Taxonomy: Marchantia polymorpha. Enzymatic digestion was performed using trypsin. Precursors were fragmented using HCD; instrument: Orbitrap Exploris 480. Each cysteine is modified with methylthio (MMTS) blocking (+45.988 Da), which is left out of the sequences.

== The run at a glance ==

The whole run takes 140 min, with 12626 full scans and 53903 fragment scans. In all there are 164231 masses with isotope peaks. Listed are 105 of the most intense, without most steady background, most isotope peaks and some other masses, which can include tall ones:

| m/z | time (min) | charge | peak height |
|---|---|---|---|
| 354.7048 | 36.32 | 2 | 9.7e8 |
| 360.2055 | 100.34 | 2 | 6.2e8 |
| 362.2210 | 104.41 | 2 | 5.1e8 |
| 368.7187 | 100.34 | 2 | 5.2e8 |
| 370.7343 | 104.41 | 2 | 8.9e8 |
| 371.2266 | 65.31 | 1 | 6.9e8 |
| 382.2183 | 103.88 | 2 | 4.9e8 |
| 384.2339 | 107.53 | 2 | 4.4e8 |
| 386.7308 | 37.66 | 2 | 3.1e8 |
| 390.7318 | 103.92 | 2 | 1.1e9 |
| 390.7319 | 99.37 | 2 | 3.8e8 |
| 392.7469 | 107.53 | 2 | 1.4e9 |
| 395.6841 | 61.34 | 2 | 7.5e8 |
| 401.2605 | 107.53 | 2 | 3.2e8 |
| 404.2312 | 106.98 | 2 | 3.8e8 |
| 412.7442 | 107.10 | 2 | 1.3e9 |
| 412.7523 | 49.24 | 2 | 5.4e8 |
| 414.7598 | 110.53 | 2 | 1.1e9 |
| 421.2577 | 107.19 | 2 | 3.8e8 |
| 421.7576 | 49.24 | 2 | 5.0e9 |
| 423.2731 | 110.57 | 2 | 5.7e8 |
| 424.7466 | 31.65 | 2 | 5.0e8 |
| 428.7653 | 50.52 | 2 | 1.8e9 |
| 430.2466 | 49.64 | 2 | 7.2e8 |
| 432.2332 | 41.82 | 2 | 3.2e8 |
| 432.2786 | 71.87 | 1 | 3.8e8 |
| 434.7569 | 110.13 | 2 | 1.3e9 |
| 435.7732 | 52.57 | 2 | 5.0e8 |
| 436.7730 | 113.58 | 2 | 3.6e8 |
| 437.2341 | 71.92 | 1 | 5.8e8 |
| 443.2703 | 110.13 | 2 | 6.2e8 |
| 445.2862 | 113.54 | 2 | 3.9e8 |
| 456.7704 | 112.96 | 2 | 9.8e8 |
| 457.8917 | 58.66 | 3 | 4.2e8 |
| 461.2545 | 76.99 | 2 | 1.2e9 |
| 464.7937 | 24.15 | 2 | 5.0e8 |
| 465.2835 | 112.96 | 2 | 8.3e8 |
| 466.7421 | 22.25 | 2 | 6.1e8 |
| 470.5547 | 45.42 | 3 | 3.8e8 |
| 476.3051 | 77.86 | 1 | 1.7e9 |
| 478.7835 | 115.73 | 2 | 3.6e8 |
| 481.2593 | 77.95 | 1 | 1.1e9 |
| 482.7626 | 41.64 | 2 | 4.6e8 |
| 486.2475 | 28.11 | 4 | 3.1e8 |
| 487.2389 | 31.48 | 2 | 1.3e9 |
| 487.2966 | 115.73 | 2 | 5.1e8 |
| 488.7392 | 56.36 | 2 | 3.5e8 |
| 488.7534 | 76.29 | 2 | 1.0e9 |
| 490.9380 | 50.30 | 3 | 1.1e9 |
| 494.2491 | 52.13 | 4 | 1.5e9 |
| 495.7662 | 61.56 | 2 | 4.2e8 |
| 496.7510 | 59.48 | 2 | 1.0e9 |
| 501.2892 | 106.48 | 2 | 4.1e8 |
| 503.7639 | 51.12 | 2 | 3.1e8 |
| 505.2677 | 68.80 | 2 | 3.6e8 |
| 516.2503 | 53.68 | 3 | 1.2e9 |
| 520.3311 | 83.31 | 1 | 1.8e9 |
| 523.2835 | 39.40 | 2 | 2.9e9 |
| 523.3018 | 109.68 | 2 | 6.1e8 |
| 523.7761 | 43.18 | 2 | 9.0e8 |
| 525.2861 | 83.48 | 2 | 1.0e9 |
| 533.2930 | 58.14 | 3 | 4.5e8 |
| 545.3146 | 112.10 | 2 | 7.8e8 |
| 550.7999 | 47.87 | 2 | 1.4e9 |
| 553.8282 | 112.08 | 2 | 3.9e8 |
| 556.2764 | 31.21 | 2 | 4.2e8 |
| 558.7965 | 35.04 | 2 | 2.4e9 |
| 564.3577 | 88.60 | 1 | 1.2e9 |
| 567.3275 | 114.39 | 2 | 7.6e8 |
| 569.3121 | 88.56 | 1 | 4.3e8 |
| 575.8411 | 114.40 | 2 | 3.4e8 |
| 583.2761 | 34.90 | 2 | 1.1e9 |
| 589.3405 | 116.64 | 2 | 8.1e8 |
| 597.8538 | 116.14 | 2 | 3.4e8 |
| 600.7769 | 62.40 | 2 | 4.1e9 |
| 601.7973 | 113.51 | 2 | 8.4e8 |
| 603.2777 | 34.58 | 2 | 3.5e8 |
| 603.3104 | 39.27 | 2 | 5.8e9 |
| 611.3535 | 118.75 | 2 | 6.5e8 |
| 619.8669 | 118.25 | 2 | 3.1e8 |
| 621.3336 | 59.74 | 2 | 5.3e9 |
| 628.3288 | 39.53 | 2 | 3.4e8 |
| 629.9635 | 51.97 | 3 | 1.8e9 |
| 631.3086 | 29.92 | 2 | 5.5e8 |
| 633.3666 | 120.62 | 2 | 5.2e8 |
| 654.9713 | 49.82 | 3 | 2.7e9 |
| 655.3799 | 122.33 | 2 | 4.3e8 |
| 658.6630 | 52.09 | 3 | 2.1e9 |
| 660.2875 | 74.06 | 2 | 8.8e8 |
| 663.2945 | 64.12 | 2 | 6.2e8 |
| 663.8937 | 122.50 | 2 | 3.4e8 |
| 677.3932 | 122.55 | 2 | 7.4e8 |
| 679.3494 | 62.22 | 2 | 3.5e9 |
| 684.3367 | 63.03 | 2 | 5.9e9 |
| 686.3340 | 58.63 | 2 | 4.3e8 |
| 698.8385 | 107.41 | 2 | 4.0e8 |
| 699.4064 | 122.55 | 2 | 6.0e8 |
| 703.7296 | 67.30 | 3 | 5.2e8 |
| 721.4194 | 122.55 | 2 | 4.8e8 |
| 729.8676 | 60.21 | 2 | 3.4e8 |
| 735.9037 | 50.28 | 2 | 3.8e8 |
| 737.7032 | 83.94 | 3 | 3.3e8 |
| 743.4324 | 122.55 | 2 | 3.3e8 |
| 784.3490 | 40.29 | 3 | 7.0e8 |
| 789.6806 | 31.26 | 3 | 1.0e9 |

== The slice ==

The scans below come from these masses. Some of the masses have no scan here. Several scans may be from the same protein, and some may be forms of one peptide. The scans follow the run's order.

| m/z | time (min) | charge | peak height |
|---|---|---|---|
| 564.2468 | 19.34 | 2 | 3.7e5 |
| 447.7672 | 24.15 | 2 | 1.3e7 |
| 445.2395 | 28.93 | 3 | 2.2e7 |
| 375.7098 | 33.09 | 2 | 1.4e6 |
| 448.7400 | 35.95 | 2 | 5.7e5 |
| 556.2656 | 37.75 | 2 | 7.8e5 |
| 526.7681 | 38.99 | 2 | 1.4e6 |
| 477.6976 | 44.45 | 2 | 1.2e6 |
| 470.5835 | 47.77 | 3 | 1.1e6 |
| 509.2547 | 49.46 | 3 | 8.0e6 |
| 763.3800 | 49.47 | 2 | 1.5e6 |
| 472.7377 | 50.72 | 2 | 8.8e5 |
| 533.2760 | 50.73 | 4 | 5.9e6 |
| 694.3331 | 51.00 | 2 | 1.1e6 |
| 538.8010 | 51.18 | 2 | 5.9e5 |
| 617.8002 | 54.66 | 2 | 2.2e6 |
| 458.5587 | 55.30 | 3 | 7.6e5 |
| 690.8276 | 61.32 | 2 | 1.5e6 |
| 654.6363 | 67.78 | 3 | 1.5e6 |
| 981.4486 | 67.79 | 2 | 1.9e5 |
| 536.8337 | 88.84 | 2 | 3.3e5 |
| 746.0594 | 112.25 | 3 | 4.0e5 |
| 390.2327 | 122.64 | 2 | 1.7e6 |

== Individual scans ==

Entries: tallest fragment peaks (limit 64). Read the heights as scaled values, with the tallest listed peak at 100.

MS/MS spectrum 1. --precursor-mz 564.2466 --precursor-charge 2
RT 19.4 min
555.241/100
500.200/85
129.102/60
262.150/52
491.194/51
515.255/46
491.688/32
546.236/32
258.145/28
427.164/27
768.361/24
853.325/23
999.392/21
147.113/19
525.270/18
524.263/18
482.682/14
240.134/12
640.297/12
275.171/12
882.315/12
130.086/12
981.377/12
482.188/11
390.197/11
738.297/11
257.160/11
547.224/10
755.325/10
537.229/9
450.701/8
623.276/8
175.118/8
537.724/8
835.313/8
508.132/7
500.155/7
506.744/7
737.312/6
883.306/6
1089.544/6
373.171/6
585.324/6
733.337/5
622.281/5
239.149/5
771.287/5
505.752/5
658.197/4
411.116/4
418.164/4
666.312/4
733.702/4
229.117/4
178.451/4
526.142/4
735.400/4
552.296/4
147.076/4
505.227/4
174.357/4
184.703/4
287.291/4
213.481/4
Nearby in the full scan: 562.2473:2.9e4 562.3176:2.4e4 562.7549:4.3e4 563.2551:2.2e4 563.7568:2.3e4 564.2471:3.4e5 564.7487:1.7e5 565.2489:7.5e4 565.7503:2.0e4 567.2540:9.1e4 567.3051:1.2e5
Marked peaks: -
Candidates: no reliable match

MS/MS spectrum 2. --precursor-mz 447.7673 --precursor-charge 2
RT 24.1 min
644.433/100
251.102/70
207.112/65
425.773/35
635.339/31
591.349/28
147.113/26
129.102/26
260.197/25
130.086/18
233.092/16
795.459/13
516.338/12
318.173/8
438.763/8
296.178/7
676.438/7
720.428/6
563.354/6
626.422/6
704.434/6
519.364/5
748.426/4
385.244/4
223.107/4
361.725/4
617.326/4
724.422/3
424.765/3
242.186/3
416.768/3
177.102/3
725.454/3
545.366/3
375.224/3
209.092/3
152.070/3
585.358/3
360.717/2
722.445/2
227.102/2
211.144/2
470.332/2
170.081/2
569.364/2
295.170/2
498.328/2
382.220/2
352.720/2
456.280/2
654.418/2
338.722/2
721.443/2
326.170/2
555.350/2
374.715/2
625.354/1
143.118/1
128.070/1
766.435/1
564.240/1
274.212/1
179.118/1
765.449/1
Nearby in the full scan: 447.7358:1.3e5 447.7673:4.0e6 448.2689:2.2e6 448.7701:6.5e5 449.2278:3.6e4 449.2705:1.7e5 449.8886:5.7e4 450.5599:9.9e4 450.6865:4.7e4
Marked peaks: -
Candidates: no confident match

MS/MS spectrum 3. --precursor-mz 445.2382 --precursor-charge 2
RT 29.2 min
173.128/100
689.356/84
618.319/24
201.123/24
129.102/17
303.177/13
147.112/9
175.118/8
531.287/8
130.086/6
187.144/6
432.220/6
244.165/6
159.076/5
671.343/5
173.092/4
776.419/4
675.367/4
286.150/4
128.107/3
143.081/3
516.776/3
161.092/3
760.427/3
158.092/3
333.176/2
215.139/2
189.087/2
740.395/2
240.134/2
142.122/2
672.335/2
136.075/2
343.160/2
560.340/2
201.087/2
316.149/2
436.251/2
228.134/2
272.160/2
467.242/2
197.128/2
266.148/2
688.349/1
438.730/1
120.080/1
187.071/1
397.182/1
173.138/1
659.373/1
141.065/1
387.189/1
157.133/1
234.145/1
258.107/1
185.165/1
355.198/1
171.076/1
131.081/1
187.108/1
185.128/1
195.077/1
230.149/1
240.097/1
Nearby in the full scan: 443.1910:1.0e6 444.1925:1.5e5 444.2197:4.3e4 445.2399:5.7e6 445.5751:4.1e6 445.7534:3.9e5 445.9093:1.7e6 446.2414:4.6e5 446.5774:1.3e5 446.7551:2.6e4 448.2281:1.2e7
Marked peaks: 175.118 y1 +R; 303.177 y2 +Q; 432.220 y3 +E; 531.287 y4 +V; 266.148 y4 2+; 618.319 y5 +S; 689.356 y6 +A; 201.123 b2 +SI; 272.160 b3 +A; 158.092 y1-NH3; 286.150 y2-NH3; 671.343 y6-H2O; 672.335 y6-NH3; 173.128 a2; 244.165 a3; 131.081 AS-CO internal; 141.065 AS-H2O internal; 157.133 IA-CO internal; 159.076 AS internal; 185.128 IA internal; 187.108 SV internal; 240.097 EQ-H2O internal; 258.107 EQ internal; 316.149 SVE internal; 387.189 ASVE internal
Candidates:
1) SIASVEQR, probability 0.99

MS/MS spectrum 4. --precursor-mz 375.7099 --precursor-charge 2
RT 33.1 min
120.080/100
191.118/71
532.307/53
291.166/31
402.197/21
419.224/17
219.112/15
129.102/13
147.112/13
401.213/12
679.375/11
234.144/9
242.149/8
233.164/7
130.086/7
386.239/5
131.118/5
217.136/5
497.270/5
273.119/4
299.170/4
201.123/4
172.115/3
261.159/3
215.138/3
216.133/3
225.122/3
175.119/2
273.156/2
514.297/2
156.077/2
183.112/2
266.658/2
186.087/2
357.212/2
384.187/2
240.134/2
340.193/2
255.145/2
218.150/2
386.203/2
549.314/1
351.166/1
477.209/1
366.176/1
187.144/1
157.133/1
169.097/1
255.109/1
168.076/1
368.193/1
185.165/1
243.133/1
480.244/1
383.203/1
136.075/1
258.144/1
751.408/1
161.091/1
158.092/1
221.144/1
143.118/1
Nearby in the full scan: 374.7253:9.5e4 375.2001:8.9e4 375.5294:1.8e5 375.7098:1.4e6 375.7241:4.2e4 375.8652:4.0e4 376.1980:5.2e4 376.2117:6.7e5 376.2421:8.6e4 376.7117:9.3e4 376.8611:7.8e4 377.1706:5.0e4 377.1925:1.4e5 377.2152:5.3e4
Marked peaks: 147.112 y1 +K; 234.144 y2 +S; 291.166 y3 +G; 419.224 y4 +Q; 532.307 y5 +L; 266.658 y5 2+; 679.375 y6 +F; 340.193 y6 2+; 219.112 b2 +AF; 129.102 y1-H2O; 130.086 y1-NH3; 216.133 y2-H2O; 273.156 y3-H2O; 401.213 y4-H2O; 402.197 y4-NH3; 514.297 y5-H2O; 258.144 y5-NH3 2+; 191.118 a2; 158.092 QG-CO internal; 186.087 QG internal; 233.164 FL-CO internal; 242.149 LQ internal; 255.109 QGS-H2O internal; 261.159 FL internal; 273.119 QGS internal; 299.170 LQG internal; 386.203 LQGS internal; 120.080 immonium F
Candidates:
1) AFLQGSK, probability 0.95

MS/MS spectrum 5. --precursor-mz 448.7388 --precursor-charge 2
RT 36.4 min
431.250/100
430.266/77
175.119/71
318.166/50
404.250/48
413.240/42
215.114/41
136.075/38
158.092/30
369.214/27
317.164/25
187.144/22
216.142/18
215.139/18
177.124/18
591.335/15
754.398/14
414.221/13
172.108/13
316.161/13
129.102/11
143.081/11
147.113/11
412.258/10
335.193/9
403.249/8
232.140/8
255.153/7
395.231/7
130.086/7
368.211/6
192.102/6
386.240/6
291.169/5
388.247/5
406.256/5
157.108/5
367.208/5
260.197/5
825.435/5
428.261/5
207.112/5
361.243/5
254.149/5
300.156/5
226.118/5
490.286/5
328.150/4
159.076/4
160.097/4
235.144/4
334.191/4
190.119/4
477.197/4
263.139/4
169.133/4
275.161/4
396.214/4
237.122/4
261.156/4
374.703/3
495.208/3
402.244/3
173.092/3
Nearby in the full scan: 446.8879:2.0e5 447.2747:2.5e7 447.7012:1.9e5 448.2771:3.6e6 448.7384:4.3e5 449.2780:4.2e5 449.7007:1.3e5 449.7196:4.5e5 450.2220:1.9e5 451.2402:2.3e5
Marked peaks: 147.113 y1 +K; 260.197 y2 +L; 361.243 y3 +T; 490.286 y4 +E; 591.335 y5 +T; 754.398 y6 +Y; 825.435 y7 +A; 143.081 b2 +AA; 129.102 y1-H2O; 130.086 y1-NH3; 136.075 immonium Y
Candidates:
1) AAYTETLK, probability 0.90

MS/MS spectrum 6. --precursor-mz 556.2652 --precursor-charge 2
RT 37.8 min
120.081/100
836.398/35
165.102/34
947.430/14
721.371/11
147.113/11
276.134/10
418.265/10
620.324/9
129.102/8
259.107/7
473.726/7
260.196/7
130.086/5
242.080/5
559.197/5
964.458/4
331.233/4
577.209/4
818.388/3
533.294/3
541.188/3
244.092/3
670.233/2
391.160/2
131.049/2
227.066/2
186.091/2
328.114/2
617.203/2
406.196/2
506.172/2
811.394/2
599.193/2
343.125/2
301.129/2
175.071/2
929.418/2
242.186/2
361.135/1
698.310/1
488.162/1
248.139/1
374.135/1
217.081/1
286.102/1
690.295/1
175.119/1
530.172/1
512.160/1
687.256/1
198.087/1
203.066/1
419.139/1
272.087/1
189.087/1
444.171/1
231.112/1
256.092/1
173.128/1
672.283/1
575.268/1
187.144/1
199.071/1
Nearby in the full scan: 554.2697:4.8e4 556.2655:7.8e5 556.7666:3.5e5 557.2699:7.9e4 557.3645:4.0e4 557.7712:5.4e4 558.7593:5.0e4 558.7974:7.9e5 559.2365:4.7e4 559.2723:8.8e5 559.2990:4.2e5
Marked peaks: 147.113 y1 +K; 260.196 y2 +L; 331.233 y3 +A; 418.265 y4 +S; 533.294 y5 +D; 620.324 y6 +S; 721.371 y7 +T; 836.398 y8 +D; 964.458 y9 +Q; 276.134 b2 +FQ; 391.160 b3 +D; 129.102 y1-H2O; 130.086 y1-NH3; 242.186 y2-H2O; 818.388 y8-H2O; 947.430 y9-NH3; 473.726 y9-H2O 2+; 259.107 b2-NH3; 374.135 b3-NH3; 248.139 a2; 175.071 SD-CO internal; 189.087 TS internal; 199.071 DT-H2O internal; 203.066 SD internal; 217.081 DT internal; 244.092 QD internal; 361.135 SDSA internal; 419.139 DTSD internal; 120.081 immonium F
Candidates:
1) FQDTSDSALK, probability 0.99

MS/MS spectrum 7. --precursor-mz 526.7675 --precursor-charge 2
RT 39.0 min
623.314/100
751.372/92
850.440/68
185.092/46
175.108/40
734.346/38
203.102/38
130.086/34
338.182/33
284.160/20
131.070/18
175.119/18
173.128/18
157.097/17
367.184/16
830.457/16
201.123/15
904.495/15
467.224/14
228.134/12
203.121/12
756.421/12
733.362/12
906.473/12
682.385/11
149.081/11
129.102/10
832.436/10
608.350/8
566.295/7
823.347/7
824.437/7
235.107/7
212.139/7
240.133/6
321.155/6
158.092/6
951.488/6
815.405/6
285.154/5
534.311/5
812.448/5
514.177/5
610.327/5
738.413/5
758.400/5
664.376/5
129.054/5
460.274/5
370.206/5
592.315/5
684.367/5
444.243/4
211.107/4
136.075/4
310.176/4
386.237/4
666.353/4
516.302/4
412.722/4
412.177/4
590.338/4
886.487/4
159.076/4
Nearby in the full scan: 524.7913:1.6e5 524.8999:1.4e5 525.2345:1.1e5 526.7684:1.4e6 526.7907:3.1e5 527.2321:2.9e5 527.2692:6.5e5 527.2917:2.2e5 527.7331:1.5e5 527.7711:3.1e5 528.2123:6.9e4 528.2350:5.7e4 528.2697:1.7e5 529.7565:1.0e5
Marked peaks: 175.119 y1 +R; 338.182 y2 +Y; 467.224 y3 +E; 566.295 y4 +V; 623.314 y5 +G; 751.372 y6 +Q; 850.440 y7 +V; 951.488 y8 +T; 203.102 b2 +TT; 158.092 y1-NH3; 321.155 y2-NH3; 733.362 y6-H2O; 734.346 y6-NH3; 367.184 y6-H2O 2+; 832.436 y7-H2O; 185.092 b2-H2O; 284.160 b3-H2O; 175.108 a2; 129.102 GV-CO internal; 157.097 GV internal; 173.128 TV-CO internal; 201.123 TV internal; 228.134 VQ internal; 285.154 VQG internal; 136.075 immonium Y
Candidates:
1) TTVQGVEYR, probability 0.90

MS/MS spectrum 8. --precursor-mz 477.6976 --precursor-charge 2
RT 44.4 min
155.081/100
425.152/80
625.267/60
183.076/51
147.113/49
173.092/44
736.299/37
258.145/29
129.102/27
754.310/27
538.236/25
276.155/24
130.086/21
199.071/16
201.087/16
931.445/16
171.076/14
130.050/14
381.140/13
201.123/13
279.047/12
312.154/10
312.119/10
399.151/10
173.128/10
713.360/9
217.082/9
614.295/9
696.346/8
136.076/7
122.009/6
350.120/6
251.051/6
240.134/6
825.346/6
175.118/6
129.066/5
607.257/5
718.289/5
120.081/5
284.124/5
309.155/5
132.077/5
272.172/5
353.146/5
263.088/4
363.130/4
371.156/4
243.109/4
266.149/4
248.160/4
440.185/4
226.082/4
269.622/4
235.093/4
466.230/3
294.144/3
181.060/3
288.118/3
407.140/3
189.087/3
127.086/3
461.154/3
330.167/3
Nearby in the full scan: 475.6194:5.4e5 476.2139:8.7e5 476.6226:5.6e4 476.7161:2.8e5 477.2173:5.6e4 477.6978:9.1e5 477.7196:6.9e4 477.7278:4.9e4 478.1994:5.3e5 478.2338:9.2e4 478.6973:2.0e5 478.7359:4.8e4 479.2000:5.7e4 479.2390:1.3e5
Marked peaks: 147.113 y1 +K; 276.155 y2 +E; 425.152 y3 +C; 538.236 y4 +L; 269.622 y4 2+; 625.267 y5 +S; 754.310 y6 +E; 825.346 y7 +A; 201.087 b2 +EA; 129.102 y1-H2O; 130.086 y1-NH3; 258.145 y2-H2O; 407.140 y3-H2O; 607.257 y5-H2O; 736.299 y6-H2O; 183.076 b2-H2O; 312.119 b3-H2O; 399.151 b4-H2O; 173.092 a2; 173.128 SL-CO internal; 189.087 ES-CO internal; 199.071 ES-H2O internal; 201.123 SL internal; 217.082 ES internal; 235.093 LC-CO internal; 251.051 CE-CO internal; 263.088 LC internal; 279.047 CE internal; 288.118 AES internal; 312.154 ESL-H2O internal; 330.167 ESL internal; 350.120 SLC internal
Candidates:
1) EAESLCEK, probability 0.99

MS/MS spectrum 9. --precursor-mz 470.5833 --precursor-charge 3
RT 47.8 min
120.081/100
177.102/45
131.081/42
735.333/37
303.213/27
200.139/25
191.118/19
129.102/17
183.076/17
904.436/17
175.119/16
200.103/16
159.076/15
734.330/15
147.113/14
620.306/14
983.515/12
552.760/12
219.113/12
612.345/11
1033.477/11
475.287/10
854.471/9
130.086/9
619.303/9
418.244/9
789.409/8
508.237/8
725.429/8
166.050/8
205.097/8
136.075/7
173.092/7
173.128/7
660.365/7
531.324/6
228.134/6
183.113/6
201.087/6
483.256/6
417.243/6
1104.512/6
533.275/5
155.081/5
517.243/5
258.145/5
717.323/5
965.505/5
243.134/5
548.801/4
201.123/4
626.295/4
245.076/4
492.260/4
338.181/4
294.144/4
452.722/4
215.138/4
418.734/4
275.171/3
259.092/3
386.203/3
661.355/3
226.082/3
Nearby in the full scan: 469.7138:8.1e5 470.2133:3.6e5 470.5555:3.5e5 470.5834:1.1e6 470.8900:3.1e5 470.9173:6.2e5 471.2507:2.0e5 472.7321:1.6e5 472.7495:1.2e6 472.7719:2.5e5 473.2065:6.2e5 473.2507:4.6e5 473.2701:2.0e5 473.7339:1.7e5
Marked peaks: 147.113 y1 +K; 275.171 y2 +Q; 475.287 y4 +SL; 612.345 y5 +H; 725.429 y6 +L; 854.471 y7 +E; 983.515 y8 +E; 492.260 y8 2+; 548.801 y9 2+ +L; 200.103 b2 +AQ; 129.102 y1-H2O; 130.086 y1-NH3; 258.145 y2-NH3; 418.734 y7-H2O 2+; 965.505 y8-H2O; 483.256 y8-H2O 2+; 183.076 b2-NH3
Candidates:
1) AQNLEELHSLQK, probability 0.99

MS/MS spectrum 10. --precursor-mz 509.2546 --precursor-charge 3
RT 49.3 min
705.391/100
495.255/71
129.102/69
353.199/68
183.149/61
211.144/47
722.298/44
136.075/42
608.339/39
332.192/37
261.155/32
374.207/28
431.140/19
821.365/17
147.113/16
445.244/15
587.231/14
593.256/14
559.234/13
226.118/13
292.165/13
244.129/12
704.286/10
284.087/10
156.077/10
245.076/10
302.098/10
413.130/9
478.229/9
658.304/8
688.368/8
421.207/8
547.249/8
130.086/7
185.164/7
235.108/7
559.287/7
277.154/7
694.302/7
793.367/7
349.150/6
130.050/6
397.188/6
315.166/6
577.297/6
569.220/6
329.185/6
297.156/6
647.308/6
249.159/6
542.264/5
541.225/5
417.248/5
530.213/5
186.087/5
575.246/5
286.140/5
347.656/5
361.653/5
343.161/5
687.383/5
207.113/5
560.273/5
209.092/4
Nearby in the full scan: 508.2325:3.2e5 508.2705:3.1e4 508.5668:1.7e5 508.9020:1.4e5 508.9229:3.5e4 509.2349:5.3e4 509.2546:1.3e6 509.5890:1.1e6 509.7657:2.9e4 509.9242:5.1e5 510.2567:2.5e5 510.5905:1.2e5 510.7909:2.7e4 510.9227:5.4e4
Marked peaks: 147.113 y1 +K; 261.155 y2 +N; 332.192 y3 +A; 495.255 y4 +Y; 608.339 y5 +L; 705.391 y6 +P; 353.199 y6 2+; 292.165 b2 +YK; 421.207 b3 +E; 478.229 b4 +G; 593.256 b5 +D; 722.298 b6 +E; 361.653 b6 2+; 821.365 b7 +V; 129.102 y1-H2O; 130.086 y1-NH3; 244.129 y2-NH3; 315.166 y3-NH3; 688.368 y6-NH3; 575.246 b5-H2O; 704.286 b6-H2O; 694.302 a6; 793.367 a7; 183.149 PL-CO internal; 186.087 AN internal; 207.113 YA-CO internal; 211.144 PL internal; 235.108 YA internal; 245.076 DE internal; 249.159 LY-CO internal; 277.154 LY internal; 284.087 EGD-H2O internal; 302.098 EGD internal; 349.150 YAN internal; 374.207 PLY internal; 431.140 EGDE internal; 445.244 PLYA internal; 559.287 PLYAN internal; 136.075 immonium Y
Candidates:
1) YKEGDEVPLYANK, probability 0.99

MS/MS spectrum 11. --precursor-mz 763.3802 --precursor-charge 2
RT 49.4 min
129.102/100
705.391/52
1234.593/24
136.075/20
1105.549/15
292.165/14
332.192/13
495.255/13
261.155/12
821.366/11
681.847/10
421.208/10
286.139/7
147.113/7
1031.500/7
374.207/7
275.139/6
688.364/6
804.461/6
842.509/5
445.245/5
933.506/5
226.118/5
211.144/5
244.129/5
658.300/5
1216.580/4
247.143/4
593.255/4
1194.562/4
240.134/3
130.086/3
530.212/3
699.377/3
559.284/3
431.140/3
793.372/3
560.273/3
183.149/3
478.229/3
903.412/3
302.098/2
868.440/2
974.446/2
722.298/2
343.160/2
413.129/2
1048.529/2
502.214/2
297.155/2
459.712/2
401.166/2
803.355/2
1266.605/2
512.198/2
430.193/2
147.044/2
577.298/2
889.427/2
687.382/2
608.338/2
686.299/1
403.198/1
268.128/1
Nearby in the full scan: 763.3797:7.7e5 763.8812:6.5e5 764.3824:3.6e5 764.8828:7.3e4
Same neutral mass as scan 10, in a different charge state and at about the same time. The peaks in common include that scan's b6, b7, y1, y2, y3, y4, y5 and y6.
Marked peaks: 147.113 y1 +K; 261.155 y2 +N; 332.192 y3 +A; 495.255 y4 +Y; 608.338 y5 +L; 705.391 y6 +P; 804.461 y7 +V; 933.506 y8 +E; 1048.529 y9 +D; 1105.549 y10 +G; 1234.593 y11 +E; 681.847 y12 2+ +K; 292.165 b2 +YK; 421.208 b3 +E; 478.229 b4 +G; 593.255 b5 +D; 722.298 b6 +E; 821.366 b7 +V; 459.712 b8 2+ +P; 1031.500 b9 +L; 1194.562 b10 +Y; 129.102 y1-H2O; 130.086 y1-NH3; 244.129 y2-NH3; 688.364 y6-NH3; 1216.580 y11-H2O; 275.139 b2-NH3; 403.198 b3-H2O; 803.355 b7-H2O; 793.372 a7; 183.149 PL-CO internal; 211.144 PL internal; 302.098 EGD internal; 374.207 PLY internal; 401.166 GDEV internal; 430.193 KEGD internal; 431.140 EGDE internal; 445.245 PLYA internal; 559.284 PLYAN internal; 136.075 immonium Y
Candidates:
1) YKEGDEVPLYANK, probability 0.99

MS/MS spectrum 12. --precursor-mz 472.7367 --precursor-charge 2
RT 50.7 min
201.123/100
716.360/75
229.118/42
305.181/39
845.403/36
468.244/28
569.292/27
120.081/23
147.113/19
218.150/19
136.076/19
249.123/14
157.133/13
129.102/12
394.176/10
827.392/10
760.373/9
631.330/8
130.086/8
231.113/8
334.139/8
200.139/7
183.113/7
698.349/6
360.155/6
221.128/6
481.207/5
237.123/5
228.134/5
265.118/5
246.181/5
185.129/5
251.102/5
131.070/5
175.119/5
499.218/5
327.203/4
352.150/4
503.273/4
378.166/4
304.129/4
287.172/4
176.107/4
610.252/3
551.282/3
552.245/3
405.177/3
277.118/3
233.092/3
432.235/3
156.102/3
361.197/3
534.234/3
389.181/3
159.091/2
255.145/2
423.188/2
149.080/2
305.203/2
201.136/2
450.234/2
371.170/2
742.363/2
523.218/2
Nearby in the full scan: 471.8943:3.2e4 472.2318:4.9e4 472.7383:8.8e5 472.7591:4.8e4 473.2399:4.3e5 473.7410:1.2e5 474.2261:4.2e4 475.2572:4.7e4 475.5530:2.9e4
Marked peaks: 147.113 y1 +K; 218.150 y2 +A; 305.181 y3 +S; 468.244 y4 +Y; 569.292 y5 +T; 716.360 y6 +F; 845.403 y7 +E; 229.118 b2 +VE; 129.102 y1-H2O; 130.086 y1-NH3; 200.139 y2-H2O; 287.172 y3-H2O; 450.234 y4-H2O; 551.282 y5-H2O; 698.349 y6-H2O; 827.392 y7-H2O; 201.123 a2; 221.128 FT-CO internal; 231.113 FT-H2O internal; 233.092 YS-H2O internal; 237.123 TY-CO internal; 249.123 FT internal; 251.102 YS internal; 265.118 TY internal; 277.118 EF internal; 334.139 TYS-H2O internal; 352.150 TYS internal; 360.155 EFT-H2O internal; 378.166 EFT internal; 423.188 TYSA internal; 499.218 FTYS internal; 120.081 immonium F; 136.076 immonium Y
Candidates:
1) VEFTYSAK, probability 0.99

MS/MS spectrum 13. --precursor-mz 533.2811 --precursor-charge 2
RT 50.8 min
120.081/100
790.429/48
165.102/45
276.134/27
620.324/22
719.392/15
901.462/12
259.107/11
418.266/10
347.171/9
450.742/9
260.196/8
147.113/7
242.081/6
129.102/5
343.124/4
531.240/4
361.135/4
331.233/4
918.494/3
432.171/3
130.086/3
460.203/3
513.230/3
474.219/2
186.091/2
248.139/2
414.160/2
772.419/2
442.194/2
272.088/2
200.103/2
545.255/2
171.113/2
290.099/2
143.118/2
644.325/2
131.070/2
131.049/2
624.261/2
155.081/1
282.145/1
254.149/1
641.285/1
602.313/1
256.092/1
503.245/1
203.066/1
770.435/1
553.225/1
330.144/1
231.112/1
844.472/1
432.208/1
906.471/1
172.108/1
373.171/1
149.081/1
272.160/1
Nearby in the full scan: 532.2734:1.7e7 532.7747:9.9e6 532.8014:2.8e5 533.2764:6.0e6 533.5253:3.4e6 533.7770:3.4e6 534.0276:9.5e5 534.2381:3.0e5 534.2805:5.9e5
Marked peaks: 147.113 y1 +K; 260.196 y2 +L; 331.233 y3 +A; 418.266 y4 +S; 620.324 y6 +SD; 719.392 y7 +V; 790.429 y8 +A; 918.494 y9 +Q; 276.134 b2 +FQ; 347.171 b3 +A; 129.102 y1-H2O; 130.086 y1-NH3; 602.313 y6-H2O; 772.419 y8-H2O; 901.462 y9-NH3; 450.742 y9-H2O 2+; 259.107 b2-NH3; 330.144 b3-NH3; 248.139 a2; 143.118 AV-CO internal; 171.113 AV internal; 172.108 QA-CO internal; 200.103 QA internal; 203.066 SD internal; 254.149 SAL-H2O internal; 272.088 SDS-H2O internal; 272.160 SAL internal; 290.099 SDS internal; 361.135 SDSA internal; 373.171 AVSD internal; 120.081 immonium F
Candidates:
1) FQAVSDSALK, probability 0.99

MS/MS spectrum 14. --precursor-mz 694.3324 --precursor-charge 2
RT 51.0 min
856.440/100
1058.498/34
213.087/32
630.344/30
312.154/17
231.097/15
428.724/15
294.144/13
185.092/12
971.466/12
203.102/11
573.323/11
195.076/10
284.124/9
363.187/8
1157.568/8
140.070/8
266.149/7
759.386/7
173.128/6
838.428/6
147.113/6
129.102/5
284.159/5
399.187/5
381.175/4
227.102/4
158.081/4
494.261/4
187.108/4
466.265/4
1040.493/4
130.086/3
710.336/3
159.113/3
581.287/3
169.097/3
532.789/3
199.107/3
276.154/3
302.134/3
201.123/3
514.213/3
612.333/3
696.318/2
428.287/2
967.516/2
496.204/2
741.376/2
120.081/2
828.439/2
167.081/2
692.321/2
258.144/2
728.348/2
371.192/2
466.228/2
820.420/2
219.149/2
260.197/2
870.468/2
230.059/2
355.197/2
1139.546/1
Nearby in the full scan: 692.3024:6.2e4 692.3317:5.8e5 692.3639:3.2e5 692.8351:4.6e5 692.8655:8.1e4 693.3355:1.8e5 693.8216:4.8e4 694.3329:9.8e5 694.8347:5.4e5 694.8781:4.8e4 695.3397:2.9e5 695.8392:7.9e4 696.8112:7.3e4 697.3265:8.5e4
Marked peaks: 759.386 y6; 856.440 y7 +P; 428.724 y7 2+; 1157.568 y10 +TEA; 231.097 b2 +ET; 1139.546 y10-H2O; 213.087 b2-H2O; 514.213 b5-H2O; 203.102 a2; 266.149 APP internal; 284.124 TEA-H2O internal; 302.134 TEA internal; 399.187 TEAP internal; 120.081 immonium F
Candidates:
1) ETTEAPPGFWPR, probability 0.35

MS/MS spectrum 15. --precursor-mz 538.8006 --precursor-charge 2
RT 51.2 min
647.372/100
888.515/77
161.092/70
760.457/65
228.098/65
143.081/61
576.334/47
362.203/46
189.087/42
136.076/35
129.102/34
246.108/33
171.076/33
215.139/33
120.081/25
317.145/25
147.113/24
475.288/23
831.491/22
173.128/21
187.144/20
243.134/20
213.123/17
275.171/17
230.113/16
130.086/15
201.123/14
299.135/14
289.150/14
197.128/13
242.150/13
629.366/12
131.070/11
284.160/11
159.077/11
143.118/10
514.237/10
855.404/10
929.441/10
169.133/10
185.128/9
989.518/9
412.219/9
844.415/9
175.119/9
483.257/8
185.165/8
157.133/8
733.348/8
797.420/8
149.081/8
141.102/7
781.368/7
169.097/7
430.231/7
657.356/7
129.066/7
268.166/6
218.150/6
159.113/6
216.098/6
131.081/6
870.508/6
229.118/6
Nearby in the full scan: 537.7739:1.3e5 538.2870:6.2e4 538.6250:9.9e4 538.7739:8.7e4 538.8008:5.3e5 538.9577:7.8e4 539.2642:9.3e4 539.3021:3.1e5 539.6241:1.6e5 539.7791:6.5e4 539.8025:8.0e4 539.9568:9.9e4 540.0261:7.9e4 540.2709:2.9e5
Marked peaks: 147.113 y1 +K; 218.150 y2 +A; 275.171 y3 +G; 362.203 y4 +S; 475.288 y5 +L; 576.334 y6 +T; 647.372 y7 +A; 760.457 y8 +L; 831.491 y9 +A; 888.515 y10 +G; 189.087 b2 +ST; 246.108 b3 +G; 317.145 b4 +A; 430.231 b5 +L; 129.102 y1-H2O; 130.086 y1-NH3; 201.123 y2-NH3; 629.366 y7-H2O; 870.508 y10-H2O; 171.076 b2-H2O; 228.098 b3-H2O; 299.135 b4-H2O; 412.219 b5-H2O; 483.257 b6-H2O; 161.092 a2; 289.150 a4; 129.066 GA internal; 131.081 TG-CO internal; 157.133 AL-CO internal; 159.077 TG internal; 185.128 AL internal; 187.144 TL-CO internal; 197.128 TL-H2O internal; 215.139 TL internal; 216.098 SGA internal; 230.113 TGA internal; 242.150 GAL internal
Candidates:
1) STGALATLSGAK, probability 0.99

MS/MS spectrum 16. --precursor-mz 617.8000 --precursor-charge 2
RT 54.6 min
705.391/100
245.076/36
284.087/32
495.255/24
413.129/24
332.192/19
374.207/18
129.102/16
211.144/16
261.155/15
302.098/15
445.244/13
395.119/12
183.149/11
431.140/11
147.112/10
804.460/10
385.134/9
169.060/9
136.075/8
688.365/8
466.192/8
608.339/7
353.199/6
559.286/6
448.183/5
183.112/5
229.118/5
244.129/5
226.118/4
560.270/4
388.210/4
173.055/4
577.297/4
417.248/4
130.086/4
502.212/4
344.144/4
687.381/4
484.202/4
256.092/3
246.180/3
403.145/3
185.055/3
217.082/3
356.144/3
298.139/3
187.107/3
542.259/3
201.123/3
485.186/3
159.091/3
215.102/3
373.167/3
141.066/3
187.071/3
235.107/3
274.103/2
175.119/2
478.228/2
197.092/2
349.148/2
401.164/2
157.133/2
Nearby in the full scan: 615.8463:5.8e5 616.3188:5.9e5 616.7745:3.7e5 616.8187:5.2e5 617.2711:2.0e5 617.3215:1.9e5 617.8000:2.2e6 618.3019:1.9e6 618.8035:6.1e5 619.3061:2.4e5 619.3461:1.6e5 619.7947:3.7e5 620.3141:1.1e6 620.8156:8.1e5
Against scan 10, this peptide measures about 291.16 Da lighter. Recurring here: that scan's y1, y2, y3, y4, y5, y6 and y6 2+. Shifted by that mass: that scan's b4 to 187.071 (b2 here), b5 to 302.098 (b3 here), b6 to 431.140 (b4 here).
Marked peaks: 147.112 y1 +K; 261.155 y2 +N; 332.192 y3 +A; 495.255 y4 +Y; 608.339 y5 +L; 705.391 y6 +P; 353.199 y6 2+; 804.460 y7 +V; 187.071 b2 +EG; 302.098 b3 +D; 431.140 b4 +E; 129.102 y1-H2O; 130.086 y1-NH3; 244.129 y2-NH3; 478.228 y4-NH3; 688.365 y6-NH3; 169.060 b2-H2O; 284.087 b3-H2O; 413.129 b4-H2O; 274.103 a3; 403.145 a4; 173.055 GD internal; 183.149 PL-CO internal; 201.123 EV-CO internal; 211.144 PL internal; 217.082 DE-CO internal; 229.118 EV internal; 235.107 YA internal; 245.076 DE internal; 344.144 DEV internal; 349.148 YAN internal; 374.207 PLY internal; 401.164 GDEV internal; 445.244 PLYA internal; 559.286 PLYAN internal; 136.075 immonium Y
Candidates:
1) EGDEVPLYANK, probability 0.99

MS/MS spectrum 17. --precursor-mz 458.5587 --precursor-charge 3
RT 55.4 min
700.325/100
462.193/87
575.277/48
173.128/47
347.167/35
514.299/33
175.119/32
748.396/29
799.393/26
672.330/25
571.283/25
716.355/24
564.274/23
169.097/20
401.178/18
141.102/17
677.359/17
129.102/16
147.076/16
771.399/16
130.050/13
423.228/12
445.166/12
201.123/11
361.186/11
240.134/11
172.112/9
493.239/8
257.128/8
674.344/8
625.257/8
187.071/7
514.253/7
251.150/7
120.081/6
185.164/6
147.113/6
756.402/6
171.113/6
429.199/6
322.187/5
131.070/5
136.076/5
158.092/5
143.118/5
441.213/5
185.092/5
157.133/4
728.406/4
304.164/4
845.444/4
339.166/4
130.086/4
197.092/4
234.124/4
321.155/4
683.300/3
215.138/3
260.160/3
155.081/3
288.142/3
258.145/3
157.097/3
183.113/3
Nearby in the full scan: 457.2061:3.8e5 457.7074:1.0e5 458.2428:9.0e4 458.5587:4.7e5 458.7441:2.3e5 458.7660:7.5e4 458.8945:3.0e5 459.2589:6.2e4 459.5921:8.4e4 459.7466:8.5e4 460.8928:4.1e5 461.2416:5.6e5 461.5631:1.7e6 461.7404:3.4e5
Marked peaks: 175.119 y1 +R; 347.167 y3 +GD; 462.193 y4 +N[+0.9840]; 575.277 y5 +L; 288.142 y5 2+; 674.344 y6 +V; 401.178 b3 +RED; 571.283 b5 +LG; 700.325 b6 +E; 799.393 b7 +V; 158.092 y1-NH3; 445.166 y4-NH3; 683.300 b6-NH3; 672.330 a6; 771.399 a7; 143.118 LG-CO internal; 171.113 LG internal; 187.071 GE internal
Candidates:
1) REDLGEVLN[+0.9840]GDR, probability 0.99

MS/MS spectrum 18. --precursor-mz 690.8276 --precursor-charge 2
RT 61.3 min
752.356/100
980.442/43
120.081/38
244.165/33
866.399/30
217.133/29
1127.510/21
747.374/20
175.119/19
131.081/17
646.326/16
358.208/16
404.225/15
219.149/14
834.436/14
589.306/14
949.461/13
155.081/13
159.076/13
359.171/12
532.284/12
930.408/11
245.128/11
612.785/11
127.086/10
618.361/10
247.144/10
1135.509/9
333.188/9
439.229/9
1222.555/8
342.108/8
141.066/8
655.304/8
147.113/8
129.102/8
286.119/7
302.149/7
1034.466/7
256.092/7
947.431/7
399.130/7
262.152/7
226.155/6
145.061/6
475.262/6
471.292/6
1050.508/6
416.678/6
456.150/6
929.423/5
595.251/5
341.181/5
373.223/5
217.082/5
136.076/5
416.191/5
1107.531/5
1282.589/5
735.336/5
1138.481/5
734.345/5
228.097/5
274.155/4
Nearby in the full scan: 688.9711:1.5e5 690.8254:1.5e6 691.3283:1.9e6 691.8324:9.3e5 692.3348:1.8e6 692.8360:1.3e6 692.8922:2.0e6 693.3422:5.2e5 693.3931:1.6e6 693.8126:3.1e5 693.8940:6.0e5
Marked peaks: 175.119 y1 +R; 439.229 y3 +TY; 655.304 y5 +SE; 752.356 y6 +P; 866.399 y7 +N; 980.442 y8 +N; 1127.510 y9 +F; 612.785 y10 2+ +P; 734.345 y6-H2O; 735.336 y6-NH3; 129.102 a2; 226.155 a3; 302.149 GPF internal; 359.171 PFN internal; 416.191 GPFN internal; 120.081 immonium F; 136.076 immonium Y
Candidates:
1) VGPFNNPSETYR, probability 0.99

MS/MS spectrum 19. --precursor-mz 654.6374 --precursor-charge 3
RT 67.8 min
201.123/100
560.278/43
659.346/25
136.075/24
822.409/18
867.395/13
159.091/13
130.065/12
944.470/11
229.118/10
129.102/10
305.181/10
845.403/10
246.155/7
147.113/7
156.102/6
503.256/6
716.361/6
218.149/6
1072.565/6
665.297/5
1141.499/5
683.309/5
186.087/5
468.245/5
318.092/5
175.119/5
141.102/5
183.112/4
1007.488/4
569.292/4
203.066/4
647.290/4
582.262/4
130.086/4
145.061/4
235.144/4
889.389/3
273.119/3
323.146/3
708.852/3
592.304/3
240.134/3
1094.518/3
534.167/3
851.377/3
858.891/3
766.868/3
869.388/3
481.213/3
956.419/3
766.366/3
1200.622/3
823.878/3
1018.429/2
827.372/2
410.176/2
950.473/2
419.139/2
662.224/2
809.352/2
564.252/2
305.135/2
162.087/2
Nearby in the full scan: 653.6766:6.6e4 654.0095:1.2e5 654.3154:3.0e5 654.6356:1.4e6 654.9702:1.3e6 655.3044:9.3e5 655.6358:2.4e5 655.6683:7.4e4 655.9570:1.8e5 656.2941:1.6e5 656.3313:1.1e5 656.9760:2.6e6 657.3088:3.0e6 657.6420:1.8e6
Relative to scan 12, the neutral mass is about 1017.43 Da heavier. The peaks in common include that scan's y1, y2, y3, y4, y5, y6 and y7.
Marked peaks: 147.113 y1 +K; 218.149 y2 +A; 305.181 y3 +S; 468.245 y4 +Y; 569.292 y5 +T; 716.361 y6 +F; 845.403 y7 +E; 944.470 y8 +V; 1072.565 y9 +K; 1200.622 y10 +Q; 708.852 y12 2+ +TD; 766.366 y13 2+ +D; 823.878 y14 2+ +D; 867.395 y15 2+ +S; 229.118 b2 +DI; 1018.429 b9; 129.102 y1-H2O; 130.086 y1-NH3; 592.304 y10-NH3 2+; 201.123 a2; 203.066 SD internal; 318.092 SDD internal; 419.139 SDDT internal; 136.075 immonium Y; 766.868 y13 2+ 13C
Candidates:
1) DISDDTDQKVEFTYSAK, probability 0.99

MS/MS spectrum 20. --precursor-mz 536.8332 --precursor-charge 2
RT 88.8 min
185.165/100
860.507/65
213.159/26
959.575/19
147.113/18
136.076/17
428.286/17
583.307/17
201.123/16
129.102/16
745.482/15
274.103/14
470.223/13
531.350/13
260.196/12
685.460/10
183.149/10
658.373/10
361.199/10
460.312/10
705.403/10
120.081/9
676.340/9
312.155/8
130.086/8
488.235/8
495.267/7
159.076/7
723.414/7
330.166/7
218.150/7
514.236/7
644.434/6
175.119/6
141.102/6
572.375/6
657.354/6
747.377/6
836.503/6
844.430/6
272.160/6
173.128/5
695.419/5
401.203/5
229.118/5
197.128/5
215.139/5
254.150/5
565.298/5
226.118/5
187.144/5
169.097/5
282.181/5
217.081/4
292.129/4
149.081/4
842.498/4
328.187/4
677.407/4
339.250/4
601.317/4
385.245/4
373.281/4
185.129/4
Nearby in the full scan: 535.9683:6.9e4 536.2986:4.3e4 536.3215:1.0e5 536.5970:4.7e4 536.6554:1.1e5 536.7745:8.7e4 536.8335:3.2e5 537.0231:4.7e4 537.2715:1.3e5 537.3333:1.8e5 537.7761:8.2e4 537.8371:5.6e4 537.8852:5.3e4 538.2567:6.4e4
Marked peaks: 147.113 y1 +K; 260.196 y2 +I; 373.281 y3 +L; 460.312 y4 +S; 531.350 y5 +A; 644.434 y6 +I; 745.482 y7 +T; 860.507 y8 +D; 959.575 y9 +V; 213.159 b2 +IV; 328.187 b3 +D; 129.102 y1-H2O; 130.086 y1-NH3; 842.498 y8-H2O; 185.165 a2; 159.076 AS internal; 173.128 SL-CO internal; 185.129 IA internal; 187.144 TI-CO internal; 197.128 TI-H2O internal; 201.123 SL internal; 215.139 TI internal; 217.081 DT internal; 254.150 IAS-H2O internal; 272.160 IAS internal; 312.155 DTI-H2O internal; 330.166 DTI internal; 385.245 IASL internal; 401.203 DTIA internal
Candidates:
1) IVDTIASLIK, probability 0.99

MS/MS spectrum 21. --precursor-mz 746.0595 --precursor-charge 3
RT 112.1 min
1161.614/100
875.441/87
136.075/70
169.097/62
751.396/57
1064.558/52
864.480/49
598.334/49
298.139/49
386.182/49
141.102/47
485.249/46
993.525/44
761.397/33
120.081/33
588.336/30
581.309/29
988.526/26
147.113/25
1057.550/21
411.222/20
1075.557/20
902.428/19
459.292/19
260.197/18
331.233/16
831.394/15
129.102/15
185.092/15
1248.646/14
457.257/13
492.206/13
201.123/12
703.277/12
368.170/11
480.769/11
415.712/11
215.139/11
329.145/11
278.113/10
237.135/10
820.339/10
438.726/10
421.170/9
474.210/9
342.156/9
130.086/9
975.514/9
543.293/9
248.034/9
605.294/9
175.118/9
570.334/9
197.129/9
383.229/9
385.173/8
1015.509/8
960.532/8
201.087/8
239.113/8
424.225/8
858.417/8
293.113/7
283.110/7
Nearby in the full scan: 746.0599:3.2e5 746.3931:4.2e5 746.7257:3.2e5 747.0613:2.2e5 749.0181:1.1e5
Marked peaks: 147.113 y1 +K; 260.197 y2 +L; 331.233 y3 +A; 459.292 y4 +Q; 588.336 y5 +E; 751.396 y6 +Y; 864.480 y7 +L; 993.525 y8 +E; 1064.558 y9 +A; 1161.614 y10 +P; 581.309 y10 2+; 1248.646 y11 +S; 386.182 b3 +FTH; 485.249 b4 +V; 598.334 b5 +L; 761.397 b6 +Y; 875.441 b7 +N; 988.526 b8 +L; 1075.557 b9 +S; 129.102 y1-H2O; 130.086 y1-NH3; 975.514 y8-H2O; 368.170 b3-H2O; 858.417 b7-NH3; 1057.550 b9-H2O; 457.257 a4; 960.532 a8; 141.102 PA-CO internal; 169.097 PA internal; 185.092 SP internal; 201.087 AE internal; 201.123 LS internal; 237.135 HV internal; 239.113 TH internal; 278.113 YN internal; 293.113 YE internal; 298.139 PAE internal; 329.145 EQA internal; 385.173 SPAE internal; 411.222 PAEL internal; 421.170 YEQ internal; 492.206 YEQA internal; 120.081 immonium F; 136.075 immonium Y
Candidates:
1) FTHVLYNLSPAELYEQALK, probability 0.99

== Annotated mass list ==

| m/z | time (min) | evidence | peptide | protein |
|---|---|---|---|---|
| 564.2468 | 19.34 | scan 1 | unassigned | - |
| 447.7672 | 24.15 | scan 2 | unassigned | - |
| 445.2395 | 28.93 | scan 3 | SIASVEQR | Uncharacterized protein (A0AAF6APF4) |
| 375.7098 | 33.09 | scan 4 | AFLQGSK | Equilibrative nucleoside transporter (A0A176VID0) |
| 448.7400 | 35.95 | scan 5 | AAYTETLK | phosphoenolpyruvate carboxykinase (ATP) (A0A176WQ52) |
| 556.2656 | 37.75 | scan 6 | FQDTSDSALK | a variant or close relative of phosphoenolpyruvate carboxykinase (ATP) (A0A176WQ52) |
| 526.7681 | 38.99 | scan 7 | TTVQGVEYR | Equilibrative nucleoside transporter (A0A176VID0) |
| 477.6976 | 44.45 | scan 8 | EAESLCEK | Transmembrane 9 superfamily member (A0A176VWY3) |
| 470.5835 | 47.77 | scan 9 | AQNLEELHSLQK | phosphoenolpyruvate carboxykinase (ATP) (A0A176WQ52) |
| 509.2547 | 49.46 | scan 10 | YKEGDEVPLYANK | Transmembrane 9 superfamily member (A0A176VWY3) |
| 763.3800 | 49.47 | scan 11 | YKEGDEVPLYANK | Transmembrane 9 superfamily member (A0A176VWY3) |
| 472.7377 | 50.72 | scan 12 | VEFTYSAK | Transmembrane 9 superfamily member (A0A176VWY3) |
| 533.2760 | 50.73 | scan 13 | FQAVSDSALK | phosphoenolpyruvate carboxykinase (ATP) (A0A176WQ52) |
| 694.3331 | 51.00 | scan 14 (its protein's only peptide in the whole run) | ETTEAPPGFWPR (only a guess) | TFIIS central domain-containing protein (A0AAF6B5B7), if the peptide is right (rests on one peptide) |
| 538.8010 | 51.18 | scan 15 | STGALATLSGAK | phosphoenolpyruvate carboxykinase (ATP) (A0A176WQ52) |
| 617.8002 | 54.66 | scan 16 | EGDEVPLYANK | Transmembrane 9 superfamily member (A0A176VWY3) |
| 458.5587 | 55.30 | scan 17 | REDLGEVLN[+0.9840]GDR | Transmembrane 9 superfamily member (A0A176VWY3) |
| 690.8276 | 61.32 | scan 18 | VGPFNNPSETYR | Transmembrane 9 superfamily member (A0A176VWY3) |
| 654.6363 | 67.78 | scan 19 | DISDDTDQKVEFTYSAK | Transmembrane 9 superfamily member (A0A176VWY3) |
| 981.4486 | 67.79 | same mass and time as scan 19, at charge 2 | DISDDTDQKVEFTYSAK | Transmembrane 9 superfamily member (A0A176VWY3) |
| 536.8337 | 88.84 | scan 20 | IVDTIASLIK | Uncharacterized protein (A0AAF6APF4) |
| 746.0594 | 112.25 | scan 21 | FTHVLYNLSPAELYEQALK | phosphoenolpyruvate carboxykinase (ATP) (A0A176WQ52) |
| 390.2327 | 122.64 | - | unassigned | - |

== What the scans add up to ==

- Scans 3 and 20: 2 peptides of Uncharacterized protein (Mp_1g12600, A0AAF6APF4). These scans cover residues 69-78 and 107-114 of its 1072 residues.
- Scans 4 and 7: 2 peptides of Equilibrative nucleoside transporter (AXG93_2338s1160, A0A176VID0). These scans cover residues 224-230 and 246-254 of its 423 residues.
- Scans 5, 6, 9, 13, 15 and 21: 6 peptides of phosphoenolpyruvate carboxykinase (ATP) (AXG93_3791s1110, A0A176WQ52) or of its close relatives.
- Scans 8, 10, 11, 12, 16, 17, 18 and 19: 7 peptides of Transmembrane 9 superfamily member (AXG93_4343s1660, A0A176VWY3). These scans cover residues 34-58, 74-85, 100-107 and 180-196 of its 588 residues.